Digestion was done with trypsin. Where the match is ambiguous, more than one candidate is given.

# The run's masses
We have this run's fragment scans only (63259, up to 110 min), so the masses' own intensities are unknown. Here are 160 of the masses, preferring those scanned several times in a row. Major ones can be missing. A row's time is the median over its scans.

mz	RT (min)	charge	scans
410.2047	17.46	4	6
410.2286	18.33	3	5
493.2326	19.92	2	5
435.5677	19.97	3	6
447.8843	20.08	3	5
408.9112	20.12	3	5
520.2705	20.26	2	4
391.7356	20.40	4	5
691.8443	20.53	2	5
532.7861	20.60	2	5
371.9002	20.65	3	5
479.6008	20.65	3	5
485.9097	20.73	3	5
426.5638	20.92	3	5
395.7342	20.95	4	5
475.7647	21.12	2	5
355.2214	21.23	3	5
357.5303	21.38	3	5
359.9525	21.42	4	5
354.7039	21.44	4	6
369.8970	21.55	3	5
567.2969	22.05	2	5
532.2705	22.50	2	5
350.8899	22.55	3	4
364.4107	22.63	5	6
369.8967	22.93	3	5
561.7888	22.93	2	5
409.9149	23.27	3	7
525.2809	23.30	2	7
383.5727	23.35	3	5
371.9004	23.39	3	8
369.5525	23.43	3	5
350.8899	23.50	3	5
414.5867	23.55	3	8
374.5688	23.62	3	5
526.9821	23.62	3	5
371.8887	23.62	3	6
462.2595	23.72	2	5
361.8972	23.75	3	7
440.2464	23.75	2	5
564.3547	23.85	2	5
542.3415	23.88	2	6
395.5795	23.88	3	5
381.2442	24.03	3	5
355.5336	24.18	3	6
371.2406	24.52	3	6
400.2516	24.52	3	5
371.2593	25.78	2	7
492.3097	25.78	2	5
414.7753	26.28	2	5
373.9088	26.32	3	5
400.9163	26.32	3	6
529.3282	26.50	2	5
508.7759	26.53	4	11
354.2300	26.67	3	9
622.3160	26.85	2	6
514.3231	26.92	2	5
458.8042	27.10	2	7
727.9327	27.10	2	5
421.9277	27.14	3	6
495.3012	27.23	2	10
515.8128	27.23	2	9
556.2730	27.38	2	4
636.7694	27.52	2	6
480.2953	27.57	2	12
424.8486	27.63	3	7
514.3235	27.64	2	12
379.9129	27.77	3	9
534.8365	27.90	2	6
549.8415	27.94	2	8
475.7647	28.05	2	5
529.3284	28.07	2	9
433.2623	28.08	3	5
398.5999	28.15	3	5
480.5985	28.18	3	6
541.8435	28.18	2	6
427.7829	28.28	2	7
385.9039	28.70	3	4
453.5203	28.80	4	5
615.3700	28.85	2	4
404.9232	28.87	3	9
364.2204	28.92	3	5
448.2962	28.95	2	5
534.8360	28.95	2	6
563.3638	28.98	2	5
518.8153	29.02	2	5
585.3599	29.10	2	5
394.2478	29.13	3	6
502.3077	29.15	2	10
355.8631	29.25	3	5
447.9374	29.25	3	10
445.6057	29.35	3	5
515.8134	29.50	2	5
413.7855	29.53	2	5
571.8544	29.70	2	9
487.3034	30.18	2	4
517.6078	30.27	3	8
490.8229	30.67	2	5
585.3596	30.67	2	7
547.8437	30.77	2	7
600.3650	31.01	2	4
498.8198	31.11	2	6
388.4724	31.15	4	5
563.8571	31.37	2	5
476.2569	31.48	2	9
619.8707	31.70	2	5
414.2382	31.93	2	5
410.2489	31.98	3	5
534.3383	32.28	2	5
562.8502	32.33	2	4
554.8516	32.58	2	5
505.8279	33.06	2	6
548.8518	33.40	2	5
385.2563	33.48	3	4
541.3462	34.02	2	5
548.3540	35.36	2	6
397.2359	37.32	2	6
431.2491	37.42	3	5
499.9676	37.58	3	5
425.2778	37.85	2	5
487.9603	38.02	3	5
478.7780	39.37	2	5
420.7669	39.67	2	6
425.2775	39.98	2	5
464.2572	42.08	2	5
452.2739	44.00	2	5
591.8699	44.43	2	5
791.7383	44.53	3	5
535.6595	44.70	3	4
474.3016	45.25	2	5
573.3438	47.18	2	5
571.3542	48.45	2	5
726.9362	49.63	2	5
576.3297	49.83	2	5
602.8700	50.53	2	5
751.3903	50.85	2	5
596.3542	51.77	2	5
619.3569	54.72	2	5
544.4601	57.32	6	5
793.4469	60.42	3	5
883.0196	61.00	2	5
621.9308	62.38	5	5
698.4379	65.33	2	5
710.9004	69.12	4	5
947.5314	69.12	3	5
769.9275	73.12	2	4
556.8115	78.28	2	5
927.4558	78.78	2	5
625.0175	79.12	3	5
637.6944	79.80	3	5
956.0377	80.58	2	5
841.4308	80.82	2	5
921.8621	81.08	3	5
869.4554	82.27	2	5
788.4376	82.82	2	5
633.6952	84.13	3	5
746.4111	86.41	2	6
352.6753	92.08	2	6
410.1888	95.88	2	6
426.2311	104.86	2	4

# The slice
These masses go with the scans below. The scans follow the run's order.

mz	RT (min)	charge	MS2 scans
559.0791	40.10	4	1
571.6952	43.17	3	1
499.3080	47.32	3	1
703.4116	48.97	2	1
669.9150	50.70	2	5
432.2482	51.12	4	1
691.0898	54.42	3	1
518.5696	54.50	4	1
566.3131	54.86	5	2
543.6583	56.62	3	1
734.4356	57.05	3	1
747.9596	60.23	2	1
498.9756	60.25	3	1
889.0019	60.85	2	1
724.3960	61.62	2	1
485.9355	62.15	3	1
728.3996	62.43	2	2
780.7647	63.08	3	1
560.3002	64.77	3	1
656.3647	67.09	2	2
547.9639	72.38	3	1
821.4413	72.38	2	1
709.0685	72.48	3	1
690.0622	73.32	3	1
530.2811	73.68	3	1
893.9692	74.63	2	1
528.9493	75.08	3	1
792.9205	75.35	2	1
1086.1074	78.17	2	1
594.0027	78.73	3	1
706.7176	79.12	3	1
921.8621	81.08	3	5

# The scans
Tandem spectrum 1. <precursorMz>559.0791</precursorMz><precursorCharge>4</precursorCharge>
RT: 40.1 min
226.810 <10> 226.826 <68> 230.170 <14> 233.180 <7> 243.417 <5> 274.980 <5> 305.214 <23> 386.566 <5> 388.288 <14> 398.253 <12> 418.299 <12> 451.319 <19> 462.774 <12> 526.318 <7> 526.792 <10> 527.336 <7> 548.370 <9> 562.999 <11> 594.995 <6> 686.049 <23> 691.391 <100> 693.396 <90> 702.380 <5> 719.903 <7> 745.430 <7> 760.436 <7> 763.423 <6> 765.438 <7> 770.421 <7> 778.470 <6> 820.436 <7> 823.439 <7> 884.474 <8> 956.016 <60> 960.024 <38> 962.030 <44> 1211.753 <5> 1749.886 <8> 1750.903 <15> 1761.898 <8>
Possible peptides:
1. (tmtpro)-LSENK(tmtpro)EETSRK(tmtpro), 80%
Ions assigned:
305.21 → whole tag
398.25 → y4 2+
418.30 → b1
451.32 → y1
462.77 → y5 2+
595.00 → b10 3+
719.90 → b7 2+
770.42 → b8 2+
778.47 → y4-NH3

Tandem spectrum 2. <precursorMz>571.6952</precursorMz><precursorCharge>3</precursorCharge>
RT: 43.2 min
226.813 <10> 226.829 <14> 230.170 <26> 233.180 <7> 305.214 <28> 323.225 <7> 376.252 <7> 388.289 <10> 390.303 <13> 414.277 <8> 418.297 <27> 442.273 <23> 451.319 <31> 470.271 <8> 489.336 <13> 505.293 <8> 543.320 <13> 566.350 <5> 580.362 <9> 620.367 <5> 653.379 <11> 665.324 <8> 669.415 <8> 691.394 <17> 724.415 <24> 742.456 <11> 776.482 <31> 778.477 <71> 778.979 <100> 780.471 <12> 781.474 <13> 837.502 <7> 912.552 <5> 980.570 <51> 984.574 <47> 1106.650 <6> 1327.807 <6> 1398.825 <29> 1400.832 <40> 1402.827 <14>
Possible peptides:
1. (tmtpro)-AQ(deam)K(tmtpro)PVEK(tmtpro), 85%
Ions assigned:
305.21 → whole tag
376.25 → b1
451.32 → y1
505.29 → b2
580.36 → y2
669.42 → y6 2+
776.48 → y4

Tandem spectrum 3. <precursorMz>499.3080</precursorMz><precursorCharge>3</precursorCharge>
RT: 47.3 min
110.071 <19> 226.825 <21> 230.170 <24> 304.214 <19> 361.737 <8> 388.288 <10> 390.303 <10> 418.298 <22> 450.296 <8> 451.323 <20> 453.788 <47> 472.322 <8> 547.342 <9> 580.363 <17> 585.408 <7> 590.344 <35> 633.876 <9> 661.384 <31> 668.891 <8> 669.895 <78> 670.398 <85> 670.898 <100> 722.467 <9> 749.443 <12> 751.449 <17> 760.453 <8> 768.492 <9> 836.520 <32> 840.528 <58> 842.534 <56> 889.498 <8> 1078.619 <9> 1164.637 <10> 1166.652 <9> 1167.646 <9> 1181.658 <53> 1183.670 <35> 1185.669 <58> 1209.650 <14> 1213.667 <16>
Possible peptides:
1. (tmtpro)-LGDAVEK(tmtpro)R, 98%
Ions assigned:
304.21 → y2 2+
390.30 → a1
418.30 → b1
453.79 → y5 2+
590.34 → b3
661.38 → b4
760.45 → b5
889.50 → b6
1078.62 → y7

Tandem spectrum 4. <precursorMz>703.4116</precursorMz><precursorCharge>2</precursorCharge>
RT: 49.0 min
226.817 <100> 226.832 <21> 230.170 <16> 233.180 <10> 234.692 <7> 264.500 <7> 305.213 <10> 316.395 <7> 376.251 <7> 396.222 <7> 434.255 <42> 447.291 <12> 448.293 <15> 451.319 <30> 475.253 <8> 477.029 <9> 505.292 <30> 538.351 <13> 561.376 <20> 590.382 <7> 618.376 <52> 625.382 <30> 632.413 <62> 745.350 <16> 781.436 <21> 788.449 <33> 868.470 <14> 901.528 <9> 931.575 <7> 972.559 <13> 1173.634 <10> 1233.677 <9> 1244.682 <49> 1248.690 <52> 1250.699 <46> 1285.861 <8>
Possible peptides:
1. (tmtpro)-EAIYSSK(tmtpro), 99%
Ions assigned:
305.21 → whole tag
434.26 → b1
451.32 → y1
505.29 → b2
538.35 → y2
590.38 → a3
618.38 → b3
625.38 → y3
781.44 → b4
788.45 → y4
868.47 → b5
901.53 → y5
972.56 → y6

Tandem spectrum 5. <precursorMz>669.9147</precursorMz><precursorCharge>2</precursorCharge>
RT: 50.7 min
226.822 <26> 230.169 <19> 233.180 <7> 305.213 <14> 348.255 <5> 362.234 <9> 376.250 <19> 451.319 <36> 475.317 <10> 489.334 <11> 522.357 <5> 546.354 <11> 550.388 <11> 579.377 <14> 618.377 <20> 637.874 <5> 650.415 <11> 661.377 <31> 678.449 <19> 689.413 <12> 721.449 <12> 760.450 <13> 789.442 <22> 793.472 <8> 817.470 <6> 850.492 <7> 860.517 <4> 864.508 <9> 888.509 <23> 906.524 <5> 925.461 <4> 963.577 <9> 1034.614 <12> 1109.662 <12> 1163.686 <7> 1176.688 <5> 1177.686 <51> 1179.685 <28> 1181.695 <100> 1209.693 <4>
Possible peptides:
1. (tmtpro)-ALEAAGAK(tmtpro), 98%
Ions assigned:
305.21 → whole tag
348.26 → a1
376.25 → b1
451.32 → y1
489.33 → b2
522.36 → y2
579.38 → y3
618.38 → b3
650.42 → y4
689.41 → b4
721.45 → y5
760.45 → b5
817.47 → b6
850.49 → y6
860.52 → a7
888.51 → b7
963.58 → y7

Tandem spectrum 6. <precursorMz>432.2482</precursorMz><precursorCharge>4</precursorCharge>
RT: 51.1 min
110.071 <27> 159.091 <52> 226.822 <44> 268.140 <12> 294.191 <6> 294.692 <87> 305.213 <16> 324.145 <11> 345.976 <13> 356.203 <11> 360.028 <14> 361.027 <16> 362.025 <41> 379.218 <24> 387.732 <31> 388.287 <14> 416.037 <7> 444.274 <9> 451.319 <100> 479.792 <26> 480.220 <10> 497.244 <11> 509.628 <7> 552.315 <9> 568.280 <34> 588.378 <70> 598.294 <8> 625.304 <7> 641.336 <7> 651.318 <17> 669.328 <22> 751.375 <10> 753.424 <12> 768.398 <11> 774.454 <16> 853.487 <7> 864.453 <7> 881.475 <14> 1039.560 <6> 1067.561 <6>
Possible peptides:
1. AQRPDTVALWHK(tmtpro), 99%
Ions assigned:
110.07 → imm H
159.09 → imm W
294.69 → y2 2+
305.21 → whole tag
324.15 → internal WH
356.20 → b3
379.22 → y3-NH3 2+
387.73 → y3 2+
444.27 → y4 2+
451.32 → y1
479.79 → y5 2+
497.24 → internal QRPD
509.63 → y10 3+
552.32 → y11 3+
568.28 → b5
588.38 → y2
641.34 → a6
651.32 → b6-H2O
669.33 → b6
751.38 → b7-NH3
768.40 → b7
774.45 → y3

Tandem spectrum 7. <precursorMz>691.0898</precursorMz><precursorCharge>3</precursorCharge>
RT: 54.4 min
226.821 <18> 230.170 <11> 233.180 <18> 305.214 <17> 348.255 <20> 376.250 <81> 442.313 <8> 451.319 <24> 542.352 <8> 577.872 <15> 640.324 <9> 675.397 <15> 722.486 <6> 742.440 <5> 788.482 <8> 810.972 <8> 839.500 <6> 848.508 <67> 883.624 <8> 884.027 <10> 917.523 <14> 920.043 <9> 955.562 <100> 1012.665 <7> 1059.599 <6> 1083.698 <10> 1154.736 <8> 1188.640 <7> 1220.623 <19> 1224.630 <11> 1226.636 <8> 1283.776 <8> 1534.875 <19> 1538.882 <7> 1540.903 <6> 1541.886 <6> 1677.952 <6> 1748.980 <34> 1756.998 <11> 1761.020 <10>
Possible peptides:
1. (tmtpro)-APTTLEAAEK(tmtpro)K(tmtpro), 99%
Ions assigned:
305.21 → whole tag
348.26 → a1
376.25 → b1
442.31 → y2 2+
451.32 → y1
542.35 → y4 2+
577.87 → y5 2+
675.40 → b4
788.48 → b5
810.97 → b10 2+
839.50 → y10-H2O 2+
848.51 → y10 2+
883.62 → y2
917.52 → b6
1012.67 → y3
1059.60 → b8
1083.70 → y4
1154.74 → y5
1188.64 → b9
1283.78 → y6

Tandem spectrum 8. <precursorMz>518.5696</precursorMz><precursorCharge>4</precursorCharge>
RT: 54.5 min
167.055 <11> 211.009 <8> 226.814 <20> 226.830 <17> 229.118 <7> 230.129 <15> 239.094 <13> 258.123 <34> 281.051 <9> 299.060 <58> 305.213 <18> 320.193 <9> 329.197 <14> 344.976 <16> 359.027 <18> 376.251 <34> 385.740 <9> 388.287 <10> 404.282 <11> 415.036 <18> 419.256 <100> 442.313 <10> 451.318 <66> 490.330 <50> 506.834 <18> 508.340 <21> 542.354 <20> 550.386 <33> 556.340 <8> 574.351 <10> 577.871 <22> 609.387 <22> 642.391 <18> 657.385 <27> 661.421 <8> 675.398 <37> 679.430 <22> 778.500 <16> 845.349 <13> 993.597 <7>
Same neutral mass as scan 7, at another charge and at about the same time. Shared peaks include scan 7's b1, b4, y1, y2 2+, y4 2+ and y5 2+.
Possible peptides:
1. (tmtpro)-APTTLEAAEK(tmtpro)K(tmtpro), 99%
Ions assigned:
305.21 → whole tag
376.25 → b1
442.31 → y2 2+
451.32 → y1
506.83 → y3 2+
542.35 → y4 2+
556.34 → b3-H2O
574.35 → b3
577.87 → y5 2+
642.39 → y6 2+
657.39 → b4-H2O
675.40 → b4

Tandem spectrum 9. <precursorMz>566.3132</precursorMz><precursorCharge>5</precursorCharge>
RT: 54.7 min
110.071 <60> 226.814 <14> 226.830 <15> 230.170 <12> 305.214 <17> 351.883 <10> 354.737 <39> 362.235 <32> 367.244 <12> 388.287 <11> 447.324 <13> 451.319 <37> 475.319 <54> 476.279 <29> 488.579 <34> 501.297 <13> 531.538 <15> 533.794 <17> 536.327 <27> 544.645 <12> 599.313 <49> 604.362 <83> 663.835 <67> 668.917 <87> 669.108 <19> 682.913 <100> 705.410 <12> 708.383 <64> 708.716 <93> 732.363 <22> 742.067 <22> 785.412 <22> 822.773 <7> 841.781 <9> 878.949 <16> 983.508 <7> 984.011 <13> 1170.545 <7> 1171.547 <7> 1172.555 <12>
Possible peptides:
1. (tmtpro)-GLETPLRPPVHEMDNETRK(tmtpro), 99%
Ions assigned:
110.07 → imm H
305.21 → whole tag
354.74 → y3 2+
362.24 → b1
367.24 → internal PLR
447.32 → a2
451.32 → y1
475.32 → b2
476.28 → y5 2+
488.58 → y9 3+
501.30 → b11 3+
533.79 → y6 2+
536.33 → b7 2+
599.31 → y7 2+
604.36 → b3
663.84 → y8 2+
682.91 → b10 2+
705.41 → b4
708.38 → y15 3+
708.72 → y15 3+ isotope
732.36 → y9 2+
742.07 → y16 3+
822.77 → y18 3+
878.95 → y12 2+

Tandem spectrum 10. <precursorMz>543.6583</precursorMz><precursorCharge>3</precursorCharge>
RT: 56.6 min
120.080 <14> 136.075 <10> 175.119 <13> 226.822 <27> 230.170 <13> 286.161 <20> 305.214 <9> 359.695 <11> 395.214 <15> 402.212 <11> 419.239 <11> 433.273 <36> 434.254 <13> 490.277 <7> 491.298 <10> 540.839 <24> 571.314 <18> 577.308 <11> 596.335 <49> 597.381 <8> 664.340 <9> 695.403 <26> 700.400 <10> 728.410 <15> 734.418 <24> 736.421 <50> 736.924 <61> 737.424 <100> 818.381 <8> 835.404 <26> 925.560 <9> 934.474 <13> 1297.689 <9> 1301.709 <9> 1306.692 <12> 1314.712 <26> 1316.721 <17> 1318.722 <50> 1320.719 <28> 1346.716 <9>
Possible peptides:
1. (tmtpro)-EDK(tmtpro)VIFGGR, 90%
Ions assigned:
120.08 → imm F
175.12 → y1
305.21 → whole tag
434.25 → b1
491.30 → b3 2+
540.84 → b4 2+
597.38 → b5 2+
Another precursor seems to contribute: (tmtpro)-QYVVGNSSAPFR [z=3] - y3 419.24, y4 490.28, y5 577.31, b2 596.34, y6 664.34, b3 695.40, y8 835.40, y9 934.47

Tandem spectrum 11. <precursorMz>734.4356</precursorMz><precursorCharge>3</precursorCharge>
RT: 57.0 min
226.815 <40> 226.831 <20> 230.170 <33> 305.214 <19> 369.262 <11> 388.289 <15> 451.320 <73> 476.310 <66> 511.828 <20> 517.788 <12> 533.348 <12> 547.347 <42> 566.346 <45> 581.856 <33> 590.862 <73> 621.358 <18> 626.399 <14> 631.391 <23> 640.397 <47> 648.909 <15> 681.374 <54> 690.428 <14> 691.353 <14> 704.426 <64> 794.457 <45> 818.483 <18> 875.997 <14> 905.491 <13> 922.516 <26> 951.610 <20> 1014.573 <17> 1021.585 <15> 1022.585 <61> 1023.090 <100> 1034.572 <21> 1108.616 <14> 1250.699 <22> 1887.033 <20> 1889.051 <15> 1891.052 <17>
Possible peptides:
1. (tmtpro)-K(tmtpro)VDAASVQLDDK(tmtpro), 99%
Ions assigned:
305.21 → whole tag
369.26 → b1 2+
451.32 → y1
476.31 → b3 2+
511.83 → b4 2+
547.35 → b5 2+
566.35 → y2
581.86 → b6-H2O 2+
590.86 → b6 2+
631.39 → b7-H2O 2+
640.40 → b7 2+
681.37 → y3
704.43 → b8 2+
794.46 → y4
818.48 → b10 2+
876.00 → b11 2+
905.49 → y5-NH3
922.52 → y5
951.61 → b3
1021.59 → y6
1108.62 → y7
1250.70 → y9

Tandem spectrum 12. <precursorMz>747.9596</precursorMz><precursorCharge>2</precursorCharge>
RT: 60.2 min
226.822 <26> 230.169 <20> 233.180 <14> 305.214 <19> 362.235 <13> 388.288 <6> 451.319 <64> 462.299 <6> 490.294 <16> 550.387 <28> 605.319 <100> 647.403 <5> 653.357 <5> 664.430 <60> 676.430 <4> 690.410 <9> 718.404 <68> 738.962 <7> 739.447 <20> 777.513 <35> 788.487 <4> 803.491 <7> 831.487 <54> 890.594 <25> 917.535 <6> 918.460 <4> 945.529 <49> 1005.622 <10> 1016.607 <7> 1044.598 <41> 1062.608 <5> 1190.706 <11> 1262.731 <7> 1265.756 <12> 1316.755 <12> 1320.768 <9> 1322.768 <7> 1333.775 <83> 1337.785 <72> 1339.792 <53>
Possible peptides:
1. (tmtpro)-GQDIINVK(tmtpro), 99%
Ions assigned:
305.21 → whole tag
362.24 → b1
451.32 → y1
462.30 → a2
490.29 → b2
550.39 → y2
605.32 → b3
647.40 → y3-NH3
664.43 → y3
690.41 → a4
718.40 → b4
739.45 → precursor-NH3 2+
777.51 → y4
803.49 → a5
831.49 → b5
890.59 → y5
917.54 → a6
945.53 → b6
1005.62 → y6
1016.61 → a7
1044.60 → b7

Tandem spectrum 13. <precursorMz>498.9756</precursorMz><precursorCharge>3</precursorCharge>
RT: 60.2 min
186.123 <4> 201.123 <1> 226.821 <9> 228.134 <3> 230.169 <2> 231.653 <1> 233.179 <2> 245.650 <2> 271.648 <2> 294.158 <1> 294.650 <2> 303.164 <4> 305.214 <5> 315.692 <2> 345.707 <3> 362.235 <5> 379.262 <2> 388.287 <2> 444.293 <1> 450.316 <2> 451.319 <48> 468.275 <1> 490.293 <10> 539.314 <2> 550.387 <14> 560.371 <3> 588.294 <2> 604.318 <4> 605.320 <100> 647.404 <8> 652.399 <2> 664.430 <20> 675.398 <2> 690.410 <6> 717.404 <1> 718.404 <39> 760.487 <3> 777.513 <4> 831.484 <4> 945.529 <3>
The same neutral mass as scan 12, at another charge and at about the same time. Shared peaks include that scan's b3, b4, b5, b6, y1, y2, y3 and y4.
Possible peptides:
1. (tmtpro)-GQDIINVK(tmtpro), 99%
Ions assigned:
228.13 → internal IN
305.21 → whole tag
362.24 → b1
451.32 → y1
490.29 → b2
550.39 → y2
588.29 → b3-NH3
605.32 → b3
647.40 → y3-NH3
664.43 → y3
690.41 → a4
718.40 → b4
760.49 → y4-NH3
777.51 → y4
831.48 → b5
945.53 → b6

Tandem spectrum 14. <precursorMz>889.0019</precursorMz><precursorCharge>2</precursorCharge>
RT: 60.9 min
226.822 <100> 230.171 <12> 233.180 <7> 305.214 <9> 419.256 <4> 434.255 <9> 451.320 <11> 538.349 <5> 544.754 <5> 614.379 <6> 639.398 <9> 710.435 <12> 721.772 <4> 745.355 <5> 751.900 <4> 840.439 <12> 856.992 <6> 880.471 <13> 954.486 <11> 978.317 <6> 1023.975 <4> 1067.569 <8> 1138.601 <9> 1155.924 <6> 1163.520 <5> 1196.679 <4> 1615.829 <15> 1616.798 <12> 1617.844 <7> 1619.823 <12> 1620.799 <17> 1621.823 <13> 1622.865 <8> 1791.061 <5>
Possible peptides:
1. (tmtpro)-EFSTANLATSK(tmtpro), 99%
Ions assigned:
305.21 → whole tag
434.26 → b1
451.32 → y1
538.35 → y2
639.40 → y3
710.44 → y4
840.44 → b5
954.49 → b6
1067.57 → b7
1138.60 → b8
1196.68 → y9

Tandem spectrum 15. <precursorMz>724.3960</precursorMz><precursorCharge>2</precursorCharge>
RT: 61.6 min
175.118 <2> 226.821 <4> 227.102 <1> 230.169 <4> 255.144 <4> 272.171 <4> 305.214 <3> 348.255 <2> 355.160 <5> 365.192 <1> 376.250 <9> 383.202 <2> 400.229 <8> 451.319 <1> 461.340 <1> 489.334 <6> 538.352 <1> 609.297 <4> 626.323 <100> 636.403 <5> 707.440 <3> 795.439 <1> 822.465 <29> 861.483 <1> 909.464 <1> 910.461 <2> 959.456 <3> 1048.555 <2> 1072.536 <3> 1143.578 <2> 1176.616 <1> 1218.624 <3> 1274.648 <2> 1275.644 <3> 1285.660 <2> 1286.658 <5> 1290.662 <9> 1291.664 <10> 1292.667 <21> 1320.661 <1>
Possible peptides:
1. (tmtpro)-ALFADPEQPR, 99%
Ions assigned:
175.12 → y1
227.10 → internal PE
255.14 → y2-NH3
272.17 → y2
305.21 → whole tag
348.26 → a1
355.16 → internal PEQ
376.25 → b1
383.20 → y3-NH3
400.23 → y3
461.34 → a2
489.33 → b2
609.30 → y5-NH3
626.32 → y5
636.40 → b3
707.44 → b4
822.47 → b5
959.46 → y8
1048.56 → b7
1072.54 → y9
1176.62 → b8

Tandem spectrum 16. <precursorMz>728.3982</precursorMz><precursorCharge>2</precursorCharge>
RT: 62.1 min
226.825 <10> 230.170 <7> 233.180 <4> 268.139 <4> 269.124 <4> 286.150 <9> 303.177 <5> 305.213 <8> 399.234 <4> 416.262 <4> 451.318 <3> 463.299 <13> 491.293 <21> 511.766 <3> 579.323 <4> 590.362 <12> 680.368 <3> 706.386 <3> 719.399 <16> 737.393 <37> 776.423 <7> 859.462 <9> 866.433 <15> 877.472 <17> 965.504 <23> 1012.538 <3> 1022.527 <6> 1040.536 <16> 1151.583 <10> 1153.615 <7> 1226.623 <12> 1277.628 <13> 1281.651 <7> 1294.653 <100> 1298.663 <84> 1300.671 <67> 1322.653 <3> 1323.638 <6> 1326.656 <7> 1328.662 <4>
Possible peptides:
1. (tmtpro)-WVEGTYIQR, 99%
Ions assigned:
286.15 → y2-NH3
303.18 → y2
305.21 → whole tag
399.23 → y3-NH3
416.26 → y3
463.30 → a1
491.29 → b1
579.32 → y4
590.36 → b2
680.37 → y5
719.40 → b3
737.39 → y6
776.42 → b4
859.46 → b5-H2O
866.43 → y7
877.47 → b5
965.50 → y8
1012.54 → a6
1022.53 → b6-H2O
1040.54 → b6
1153.62 → b7

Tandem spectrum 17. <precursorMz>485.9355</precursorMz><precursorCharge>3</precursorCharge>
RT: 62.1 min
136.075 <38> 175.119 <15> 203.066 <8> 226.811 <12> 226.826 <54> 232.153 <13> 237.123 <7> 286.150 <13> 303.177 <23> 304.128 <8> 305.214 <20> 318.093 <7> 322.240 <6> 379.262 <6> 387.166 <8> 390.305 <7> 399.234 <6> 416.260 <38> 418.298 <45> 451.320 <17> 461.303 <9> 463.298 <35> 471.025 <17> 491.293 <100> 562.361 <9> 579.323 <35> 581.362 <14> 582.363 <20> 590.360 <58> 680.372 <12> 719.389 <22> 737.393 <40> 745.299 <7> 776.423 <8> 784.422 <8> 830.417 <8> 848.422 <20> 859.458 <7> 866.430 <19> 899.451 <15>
Same neutral mass as scan 16, in a different charge state and at about the same time. Shared peaks include that scan's b2, b4, y2, y3, y4, y5, y6 and y7.
Possible peptides:
1. (tmtpro)-WVEGTYIQR, 99%
Ions assigned:
136.08 → imm Y
175.12 → y1
286.15 → y2-NH3
303.18 → y2
305.21 → whole tag
399.23 → y3-NH3
416.26 → y3
463.30 → a1
491.29 → b1
562.36 → a2
579.32 → y4
590.36 → b2
680.37 → y5
719.39 → y6-H2O
737.39 → y6
776.42 → b4
848.42 → y7-H2O
859.46 → b5-H2O
866.43 → y7

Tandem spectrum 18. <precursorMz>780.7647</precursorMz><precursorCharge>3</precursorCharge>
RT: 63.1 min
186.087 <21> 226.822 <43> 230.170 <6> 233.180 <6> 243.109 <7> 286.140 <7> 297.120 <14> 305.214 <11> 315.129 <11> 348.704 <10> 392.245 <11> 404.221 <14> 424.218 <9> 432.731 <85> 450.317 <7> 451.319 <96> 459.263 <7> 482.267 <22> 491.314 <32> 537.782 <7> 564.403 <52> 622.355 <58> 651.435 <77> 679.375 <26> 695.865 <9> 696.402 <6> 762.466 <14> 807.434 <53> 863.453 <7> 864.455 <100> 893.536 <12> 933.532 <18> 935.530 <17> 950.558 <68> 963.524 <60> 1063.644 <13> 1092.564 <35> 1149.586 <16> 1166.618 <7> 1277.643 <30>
Possible peptides:
1. (tmtpro)-SVMGQGVEGQIGNQSLK(tmtpro), 99%
Ions assigned:
186.09 → internal GQ
243.11 → internal NQ
286.14 → internal GVE
297.12 → internal EGQ-H2O
305.21 → whole tag
315.13 → internal EGQ
392.25 → b1
451.32 → y1
491.31 → b2
564.40 → y2
622.36 → b3
651.44 → y3
679.38 → b4
762.47 → y4-NH3
807.43 → b5
864.46 → b6
893.54 → y5
933.53 → y6-NH3
935.53 → a7
950.56 → y6
963.52 → b7
1063.64 → y7
1092.56 → b8
1149.59 → b9
1277.64 → b10

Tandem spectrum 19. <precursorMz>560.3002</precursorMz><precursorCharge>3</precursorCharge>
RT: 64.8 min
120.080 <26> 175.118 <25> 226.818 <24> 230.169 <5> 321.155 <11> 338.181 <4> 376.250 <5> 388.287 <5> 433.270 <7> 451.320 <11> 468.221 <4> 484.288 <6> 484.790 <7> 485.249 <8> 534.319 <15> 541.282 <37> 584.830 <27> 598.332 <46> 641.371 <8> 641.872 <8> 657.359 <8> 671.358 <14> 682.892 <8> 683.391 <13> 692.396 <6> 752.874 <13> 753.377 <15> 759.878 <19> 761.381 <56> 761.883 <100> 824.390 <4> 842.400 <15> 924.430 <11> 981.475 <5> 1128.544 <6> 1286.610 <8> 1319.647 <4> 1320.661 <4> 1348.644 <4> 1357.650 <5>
Possible peptides:
1. (tmtpro)-AGTFREDLFYR, 99%
Ions assigned:
120.08 → imm F
175.12 → y1
321.16 → y2-NH3
338.18 → y2
376.25 → b1
433.27 → b2
468.22 → y3-NH3
485.25 → y3
534.32 → b3
541.28 → b7 2+
598.33 → y4
671.36 → b9 2+
824.39 → y6-H2O
842.40 → y6
981.48 → y7-NH3
1128.54 → y8-NH3
1286.61 → y10-NH3

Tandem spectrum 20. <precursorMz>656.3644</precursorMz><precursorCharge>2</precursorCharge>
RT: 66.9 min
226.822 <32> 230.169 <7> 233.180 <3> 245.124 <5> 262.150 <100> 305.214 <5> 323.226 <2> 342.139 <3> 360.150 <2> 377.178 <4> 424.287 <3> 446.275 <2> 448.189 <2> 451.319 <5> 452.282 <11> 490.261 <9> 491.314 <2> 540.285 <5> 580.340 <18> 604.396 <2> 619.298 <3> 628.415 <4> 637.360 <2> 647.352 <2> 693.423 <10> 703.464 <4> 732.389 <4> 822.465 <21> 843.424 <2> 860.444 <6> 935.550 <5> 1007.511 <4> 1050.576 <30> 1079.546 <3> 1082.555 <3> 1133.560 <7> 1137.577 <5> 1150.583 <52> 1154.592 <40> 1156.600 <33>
Possible peptides:
1. (tmtpro)-FQIEIDSR, 99%
Ions assigned:
245.12 → y2-NH3
262.15 → y2
305.21 → whole tag
360.15 → y3-NH3
377.18 → y3
424.29 → a1
452.28 → b1
490.26 → y4
580.34 → b2
619.30 → y5
647.35 → precursor-H2O 2+
693.42 → b3
732.39 → y6
822.47 → b4
843.42 → y7-NH3
860.44 → y7
935.55 → b5
1050.58 → b6

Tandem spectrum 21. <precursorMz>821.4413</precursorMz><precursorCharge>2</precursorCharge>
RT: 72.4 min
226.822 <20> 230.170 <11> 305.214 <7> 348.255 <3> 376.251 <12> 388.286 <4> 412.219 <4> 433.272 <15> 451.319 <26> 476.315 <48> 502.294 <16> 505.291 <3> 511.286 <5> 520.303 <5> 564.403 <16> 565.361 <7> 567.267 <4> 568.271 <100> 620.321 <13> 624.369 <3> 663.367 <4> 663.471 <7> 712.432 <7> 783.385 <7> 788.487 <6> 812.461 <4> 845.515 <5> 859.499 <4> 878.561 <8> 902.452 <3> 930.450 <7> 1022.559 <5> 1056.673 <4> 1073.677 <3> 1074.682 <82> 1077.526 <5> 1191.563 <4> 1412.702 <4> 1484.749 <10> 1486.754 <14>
Possible peptides:
1. (tmtpro)-AEDYFFNK(tmtpro), 99%
Ions assigned:
305.21 → whole tag
348.26 → a1
376.25 → b1
451.32 → y1
505.29 → b2
565.36 → y2
620.32 → b3
712.43 → y3
783.39 → b4
859.50 → y4
902.45 → a5
930.45 → b5
1022.56 → y5
1077.53 → b6
1191.56 → b7

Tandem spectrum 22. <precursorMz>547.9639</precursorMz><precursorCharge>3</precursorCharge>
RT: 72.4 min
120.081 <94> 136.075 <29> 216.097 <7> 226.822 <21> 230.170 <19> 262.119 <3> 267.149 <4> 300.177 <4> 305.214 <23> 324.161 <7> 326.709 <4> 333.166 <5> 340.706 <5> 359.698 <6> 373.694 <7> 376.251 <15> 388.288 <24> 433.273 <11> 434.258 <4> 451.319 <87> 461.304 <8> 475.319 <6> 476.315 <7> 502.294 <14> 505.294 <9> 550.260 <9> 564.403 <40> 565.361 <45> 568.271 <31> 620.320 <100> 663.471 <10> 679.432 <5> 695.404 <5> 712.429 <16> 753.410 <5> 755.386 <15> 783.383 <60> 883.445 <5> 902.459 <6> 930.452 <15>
The same neutral mass as scan 21, in a different charge state and at about the same time. The peaks in common include that scan's b1, b2, b3, b4, b5, y1, y2 and y3.
Possible peptides:
1. (tmtpro)-AEDYFFNK(tmtpro), 99%
Ions assigned:
120.08 → imm F
136.08 → imm Y
262.12 → internal FN
305.21 → whole tag
376.25 → b1
451.32 → y1
505.29 → b2
565.36 → y2
620.32 → b3
695.40 → y3-NH3
712.43 → y3
755.39 → a4
783.38 → b4
902.46 → a5
930.45 → b5

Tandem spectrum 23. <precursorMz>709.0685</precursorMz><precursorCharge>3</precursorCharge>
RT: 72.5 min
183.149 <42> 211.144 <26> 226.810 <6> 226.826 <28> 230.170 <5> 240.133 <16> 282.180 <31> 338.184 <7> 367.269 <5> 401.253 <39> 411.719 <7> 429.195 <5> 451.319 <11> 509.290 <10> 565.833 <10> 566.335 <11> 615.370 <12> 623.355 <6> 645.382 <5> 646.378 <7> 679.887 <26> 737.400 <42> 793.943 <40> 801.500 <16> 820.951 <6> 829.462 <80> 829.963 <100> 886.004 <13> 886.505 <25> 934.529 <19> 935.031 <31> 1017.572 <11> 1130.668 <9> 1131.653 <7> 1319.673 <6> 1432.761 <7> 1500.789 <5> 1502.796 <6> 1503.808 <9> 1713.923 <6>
Possible peptides:
1. GSLPIALDEVITDGHK(tmtpro)R, 99%
Ions assigned:
183.15 → internal LP-CO
211.14 → internal LP
240.13 → b3-H2O
282.18 → internal PIA
401.25 → y4 2+
429.20 → internal ALDE
509.29 → y6 2+
565.83 → y7 2+
566.34 → y7 2+ isotope
615.37 → y8 2+
623.36 → y14 3+
679.89 → y9 2+
737.40 → y10 2+
793.94 → y11 2+
801.50 → y4
820.95 → y12-NH3 2+
829.46 → y12 2+
829.96 → y12 2+ isotope
886.00 → y13 2+
886.51 → y13 2+ isotope
934.53 → y14 2+
935.03 → y14 2+ isotope
1017.57 → y6

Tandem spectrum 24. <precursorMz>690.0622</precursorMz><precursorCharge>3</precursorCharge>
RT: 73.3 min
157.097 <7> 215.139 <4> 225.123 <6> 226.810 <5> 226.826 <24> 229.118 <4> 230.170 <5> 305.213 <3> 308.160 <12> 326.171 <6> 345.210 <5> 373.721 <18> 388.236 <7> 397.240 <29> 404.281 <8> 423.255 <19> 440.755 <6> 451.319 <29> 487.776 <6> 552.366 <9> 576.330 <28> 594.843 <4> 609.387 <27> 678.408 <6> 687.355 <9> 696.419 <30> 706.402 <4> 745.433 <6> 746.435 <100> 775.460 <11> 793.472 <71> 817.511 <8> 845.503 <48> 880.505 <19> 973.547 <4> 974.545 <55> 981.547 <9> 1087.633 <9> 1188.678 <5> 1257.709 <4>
Possible peptides:
1. (tmtpro)-VGDLGVELTSPSGTK(tmtpro), 99%
Ions assigned:
157.10 → internal GV
215.14 → internal LT
229.12 → internal DL
305.21 → whole tag
388.24 → y5-H2O 2+
397.24 → y5 2+
404.28 → b1
440.76 → y6 2+
451.32 → y1
552.37 → y2
576.33 → b3
609.39 → y3
678.41 → y4-H2O
696.42 → y4
746.44 → b5
775.46 → y5-H2O
793.47 → y5
817.51 → a6
845.50 → b6
880.51 → y6
974.55 → b7
981.55 → y7
1087.63 → b8
1188.68 → b9
1257.71 → b10-H2O

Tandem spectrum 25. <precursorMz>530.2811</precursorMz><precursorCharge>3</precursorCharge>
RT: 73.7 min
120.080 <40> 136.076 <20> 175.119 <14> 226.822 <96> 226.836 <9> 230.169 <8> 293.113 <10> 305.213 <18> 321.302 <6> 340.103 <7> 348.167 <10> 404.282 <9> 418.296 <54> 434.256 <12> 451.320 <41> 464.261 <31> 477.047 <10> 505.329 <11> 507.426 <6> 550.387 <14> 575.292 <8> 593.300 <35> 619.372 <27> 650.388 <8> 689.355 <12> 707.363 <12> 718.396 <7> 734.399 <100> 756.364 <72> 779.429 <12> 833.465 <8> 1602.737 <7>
Possible peptides:
1. (tmtpro)-LSNDVYEVW(kyn)R, 90%
Ions assigned:
136.08 → imm Y
175.12 → y1
293.11 → internal YE
305.21 → whole tag
348.17 → y2-NH3
418.30 → b1
464.26 → y3
505.33 → b2
575.29 → y4-H2O
593.30 → y4
619.37 → b3
734.40 → b4
756.36 → y5
833.47 → b5

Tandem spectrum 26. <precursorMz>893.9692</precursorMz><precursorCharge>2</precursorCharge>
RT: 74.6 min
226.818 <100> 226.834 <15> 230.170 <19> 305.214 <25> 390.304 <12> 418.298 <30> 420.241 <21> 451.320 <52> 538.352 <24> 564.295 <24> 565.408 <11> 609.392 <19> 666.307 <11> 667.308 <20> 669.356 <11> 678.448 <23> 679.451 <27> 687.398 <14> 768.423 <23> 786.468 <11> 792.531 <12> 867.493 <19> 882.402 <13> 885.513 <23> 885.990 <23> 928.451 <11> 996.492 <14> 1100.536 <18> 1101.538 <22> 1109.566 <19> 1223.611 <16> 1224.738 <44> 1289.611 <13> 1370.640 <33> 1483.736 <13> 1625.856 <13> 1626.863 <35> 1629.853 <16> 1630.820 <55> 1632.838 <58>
Possible peptides:
1. (tmtpro)-LGPDVYQTFTEGR, 90%
Ions assigned:
305.21 → whole tag
390.30 → a1
418.30 → b1
687.40 → b4
786.47 → b5
1100.54 → y9
1101.54 → y9 isotope

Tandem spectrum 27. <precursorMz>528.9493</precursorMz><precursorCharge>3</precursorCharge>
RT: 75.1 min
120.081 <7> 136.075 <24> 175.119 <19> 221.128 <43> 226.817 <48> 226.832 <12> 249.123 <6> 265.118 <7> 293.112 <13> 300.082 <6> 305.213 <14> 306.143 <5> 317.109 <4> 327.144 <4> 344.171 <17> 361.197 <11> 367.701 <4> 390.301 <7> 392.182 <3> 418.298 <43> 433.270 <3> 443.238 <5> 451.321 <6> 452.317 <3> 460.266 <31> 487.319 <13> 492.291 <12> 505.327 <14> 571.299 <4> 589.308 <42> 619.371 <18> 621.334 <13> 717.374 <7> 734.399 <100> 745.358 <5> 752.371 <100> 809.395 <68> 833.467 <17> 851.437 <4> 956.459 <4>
Relative to scan 25, this peptide measures about 4.00 Da lighter. Shared peaks include scan 25's b1, b2, b3, b4, b5 and y1. Moved by the same mass: that scan's y3 to 460.27, y4 to 589.31, y5 to 752.37.
Possible peptides:
1. (tmtpro)-LSNDVYEVWR, 99%
Ions assigned:
136.08 → imm Y
175.12 → y1
265.12 → internal YE-CO
293.11 → internal YE
305.21 → whole tag
317.11 → internal SND
344.17 → y2-NH3
361.20 → y2
390.30 → a1
392.18 → internal VYE
418.30 → b1
443.24 → y3-NH3
460.27 → y3
487.32 → b2-H2O
505.33 → b2
571.30 → y4-H2O
589.31 → y4
619.37 → b3
717.37 → b4-NH3
734.40 → b4
752.37 → y5
833.47 → b5
851.44 → y6

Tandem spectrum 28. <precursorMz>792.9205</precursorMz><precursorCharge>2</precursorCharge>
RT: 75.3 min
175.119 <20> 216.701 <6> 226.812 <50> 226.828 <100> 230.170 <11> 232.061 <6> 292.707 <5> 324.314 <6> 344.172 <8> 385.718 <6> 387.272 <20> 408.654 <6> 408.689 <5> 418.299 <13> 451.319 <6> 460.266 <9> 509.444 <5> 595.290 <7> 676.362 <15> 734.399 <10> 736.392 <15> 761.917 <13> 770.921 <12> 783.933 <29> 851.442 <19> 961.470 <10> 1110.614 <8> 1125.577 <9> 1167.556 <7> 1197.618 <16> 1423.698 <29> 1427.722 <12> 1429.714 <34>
Same neutral mass as scan 27, at another charge and at about the same time. Shared peaks include scan 27's b1, b4, y1, y3 and y6.
Possible peptides:
1. (tmtpro)-LSNDVYEVWR, 90%
Ions assigned:
175.12 → y1
344.17 → y2-NH3
418.30 → b1
460.27 → y3
734.40 → b4
851.44 → y6
1125.58 → b7
1167.56 → y9

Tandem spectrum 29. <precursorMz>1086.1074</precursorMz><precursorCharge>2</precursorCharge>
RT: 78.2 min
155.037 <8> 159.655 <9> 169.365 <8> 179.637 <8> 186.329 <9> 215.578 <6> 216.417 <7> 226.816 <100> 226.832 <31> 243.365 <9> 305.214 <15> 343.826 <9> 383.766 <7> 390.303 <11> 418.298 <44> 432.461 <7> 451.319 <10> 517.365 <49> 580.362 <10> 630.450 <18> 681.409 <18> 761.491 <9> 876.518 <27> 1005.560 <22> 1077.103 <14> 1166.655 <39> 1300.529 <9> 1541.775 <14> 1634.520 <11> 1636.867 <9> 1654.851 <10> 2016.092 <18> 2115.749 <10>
Possible peptides:
1. (tmtpro)-IVIMDEPTSSLTEK(tmtpro), 99%
Ions assigned:
305.21 → whole tag
390.30 → a1
418.30 → b1
451.32 → y1
517.37 → b2
580.36 → y2
630.45 → b3
681.41 → y3
761.49 → b4
876.52 → b5
1005.56 → b6
1077.10 → precursor-H2O 2+
1166.66 → y8
1541.78 → y11
1654.85 → y12

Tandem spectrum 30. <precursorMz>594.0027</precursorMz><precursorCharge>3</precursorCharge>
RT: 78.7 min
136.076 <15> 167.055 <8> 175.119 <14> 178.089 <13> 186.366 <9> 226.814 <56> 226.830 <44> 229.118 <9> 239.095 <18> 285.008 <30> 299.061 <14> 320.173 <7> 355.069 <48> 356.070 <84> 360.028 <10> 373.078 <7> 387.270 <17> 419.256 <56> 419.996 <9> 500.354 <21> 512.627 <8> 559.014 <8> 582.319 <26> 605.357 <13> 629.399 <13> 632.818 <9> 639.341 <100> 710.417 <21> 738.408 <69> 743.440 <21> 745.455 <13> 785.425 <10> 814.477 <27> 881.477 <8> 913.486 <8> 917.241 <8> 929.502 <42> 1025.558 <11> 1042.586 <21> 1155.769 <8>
Possible peptides:
1. (tmtpro)-NYGVLDANELVLR, 99%
Ions assigned:
136.08 → imm Y
175.12 → y1
229.12 → internal LD
387.27 → y3
419.26 → b1
500.35 → y4
582.32 → b2
629.40 → y5
639.34 → b3
710.42 → a4
738.41 → b4
743.44 → y6
814.48 → y7
929.50 → y8
1025.56 → y9-NH3
1042.59 → y9

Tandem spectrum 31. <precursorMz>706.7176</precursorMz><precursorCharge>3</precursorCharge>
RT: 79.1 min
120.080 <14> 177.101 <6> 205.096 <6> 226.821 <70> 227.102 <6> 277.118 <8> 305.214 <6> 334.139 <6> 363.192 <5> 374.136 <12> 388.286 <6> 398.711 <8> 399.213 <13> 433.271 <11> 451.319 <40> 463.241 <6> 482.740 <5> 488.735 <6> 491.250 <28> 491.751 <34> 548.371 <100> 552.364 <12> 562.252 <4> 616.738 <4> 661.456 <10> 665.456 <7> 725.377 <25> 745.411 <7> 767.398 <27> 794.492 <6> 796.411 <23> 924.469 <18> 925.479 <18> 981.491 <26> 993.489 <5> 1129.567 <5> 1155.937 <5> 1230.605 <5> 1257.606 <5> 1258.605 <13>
Possible peptides:
1. (tmtpro)-NSFNPEM(ox)IAELTK(tmtpro), 99%
Ions assigned:
120.08 → imm F
305.21 → whole tag
433.27 → y5 2+
451.32 → y1
552.36 → y2
665.46 → y3
767.40 → b4
794.49 → y4
993.49 → b6
Another precursor seems to contribute: (tmtpro)-QYEAQGFEVVIPK(tmtpro) [z=3] - y2 548.37, y3 661.46, b3 725.38, b4 796.41, b5 924.47, b6 981.49, b8 1257.61

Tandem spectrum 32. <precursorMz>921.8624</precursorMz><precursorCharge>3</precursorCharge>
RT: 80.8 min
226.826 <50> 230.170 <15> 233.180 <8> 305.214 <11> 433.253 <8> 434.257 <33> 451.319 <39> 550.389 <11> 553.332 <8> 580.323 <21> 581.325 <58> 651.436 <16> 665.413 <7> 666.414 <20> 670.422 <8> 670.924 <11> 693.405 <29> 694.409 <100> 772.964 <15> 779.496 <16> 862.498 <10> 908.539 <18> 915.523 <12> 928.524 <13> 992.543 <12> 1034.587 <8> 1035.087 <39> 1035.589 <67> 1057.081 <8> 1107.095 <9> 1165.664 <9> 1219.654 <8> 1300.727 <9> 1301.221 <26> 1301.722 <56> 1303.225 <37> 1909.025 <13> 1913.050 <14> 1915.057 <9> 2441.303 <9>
Possible peptides:
1. (tmtpro)-EFIPAVEEGFK(tmtpro)EQTVK(tmtpro), 99%
Ions assigned:
305.21 → whole tag
434.26 → b1
451.32 → y1
550.39 → y2
553.33 → a2
581.33 → b2
651.44 → y3
666.41 → a3
670.92 → y6 2+
694.41 → b3
772.96 → y8 2+
779.50 → y4
862.50 → b5
908.54 → y5
928.52 → b11 2+
1035.59 → y13 2+
1057.08 → b13 2+
1165.66 → y15 2+
1219.65 → b8

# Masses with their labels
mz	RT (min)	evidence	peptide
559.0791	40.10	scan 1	(tmtpro)-LSENK(tmtpro)EETSRK(tmtpro) (uncertain)
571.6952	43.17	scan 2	(tmtpro)-AQ(deam)K(tmtpro)PVEK(tmtpro)
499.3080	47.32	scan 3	(tmtpro)-LGDAVEK(tmtpro)R
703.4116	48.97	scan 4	(tmtpro)-EAIYSSK(tmtpro)
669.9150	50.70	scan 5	(tmtpro)-ALEAAGAK(tmtpro)
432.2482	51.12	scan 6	AQRPDTVALWHK(tmtpro)
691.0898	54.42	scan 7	(tmtpro)-APTTLEAAEK(tmtpro)K(tmtpro)
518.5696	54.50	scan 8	(tmtpro)-APTTLEAAEK(tmtpro)K(tmtpro)
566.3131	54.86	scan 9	(tmtpro)-GLETPLRPPVHEMDNETRK(tmtpro)
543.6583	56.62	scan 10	(tmtpro)-EDK(tmtpro)VIFGGR
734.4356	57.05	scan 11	(tmtpro)-K(tmtpro)VDAASVQLDDK(tmtpro)
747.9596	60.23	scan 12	(tmtpro)-GQDIINVK(tmtpro)
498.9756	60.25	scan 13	(tmtpro)-GQDIINVK(tmtpro)
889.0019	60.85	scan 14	(tmtpro)-EFSTANLATSK(tmtpro)
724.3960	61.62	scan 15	(tmtpro)-ALFADPEQPR
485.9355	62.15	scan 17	(tmtpro)-WVEGTYIQR
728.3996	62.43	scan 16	(tmtpro)-WVEGTYIQR
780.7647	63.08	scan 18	(tmtpro)-SVMGQGVEGQIGNQSLK(tmtpro)
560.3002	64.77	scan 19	(tmtpro)-AGTFREDLFYR
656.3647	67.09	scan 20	(tmtpro)-FQIEIDSR
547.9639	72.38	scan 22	(tmtpro)-AEDYFFNK(tmtpro)
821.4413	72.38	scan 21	(tmtpro)-AEDYFFNK(tmtpro)
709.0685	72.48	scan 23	GSLPIALDEVITDGHK(tmtpro)R
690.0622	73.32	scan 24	(tmtpro)-VGDLGVELTSPSGTK(tmtpro)
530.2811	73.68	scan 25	(tmtpro)-LSNDVYEVW(kyn)R
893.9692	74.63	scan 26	(tmtpro)-LGPDVYQTFTEGR
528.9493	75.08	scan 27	(tmtpro)-LSNDVYEVWR
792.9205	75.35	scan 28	(tmtpro)-LSNDVYEVWR
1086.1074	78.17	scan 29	(tmtpro)-IVIMDEPTSSLTEK(tmtpro)
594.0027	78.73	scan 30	(tmtpro)-NYGVLDANELVLR
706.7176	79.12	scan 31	(tmtpro)-NSFNPEM(ox)IAELTK(tmtpro)
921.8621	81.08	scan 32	(tmtpro)-EFIPAVEEGFK(tmtpro)EQTVK(tmtpro)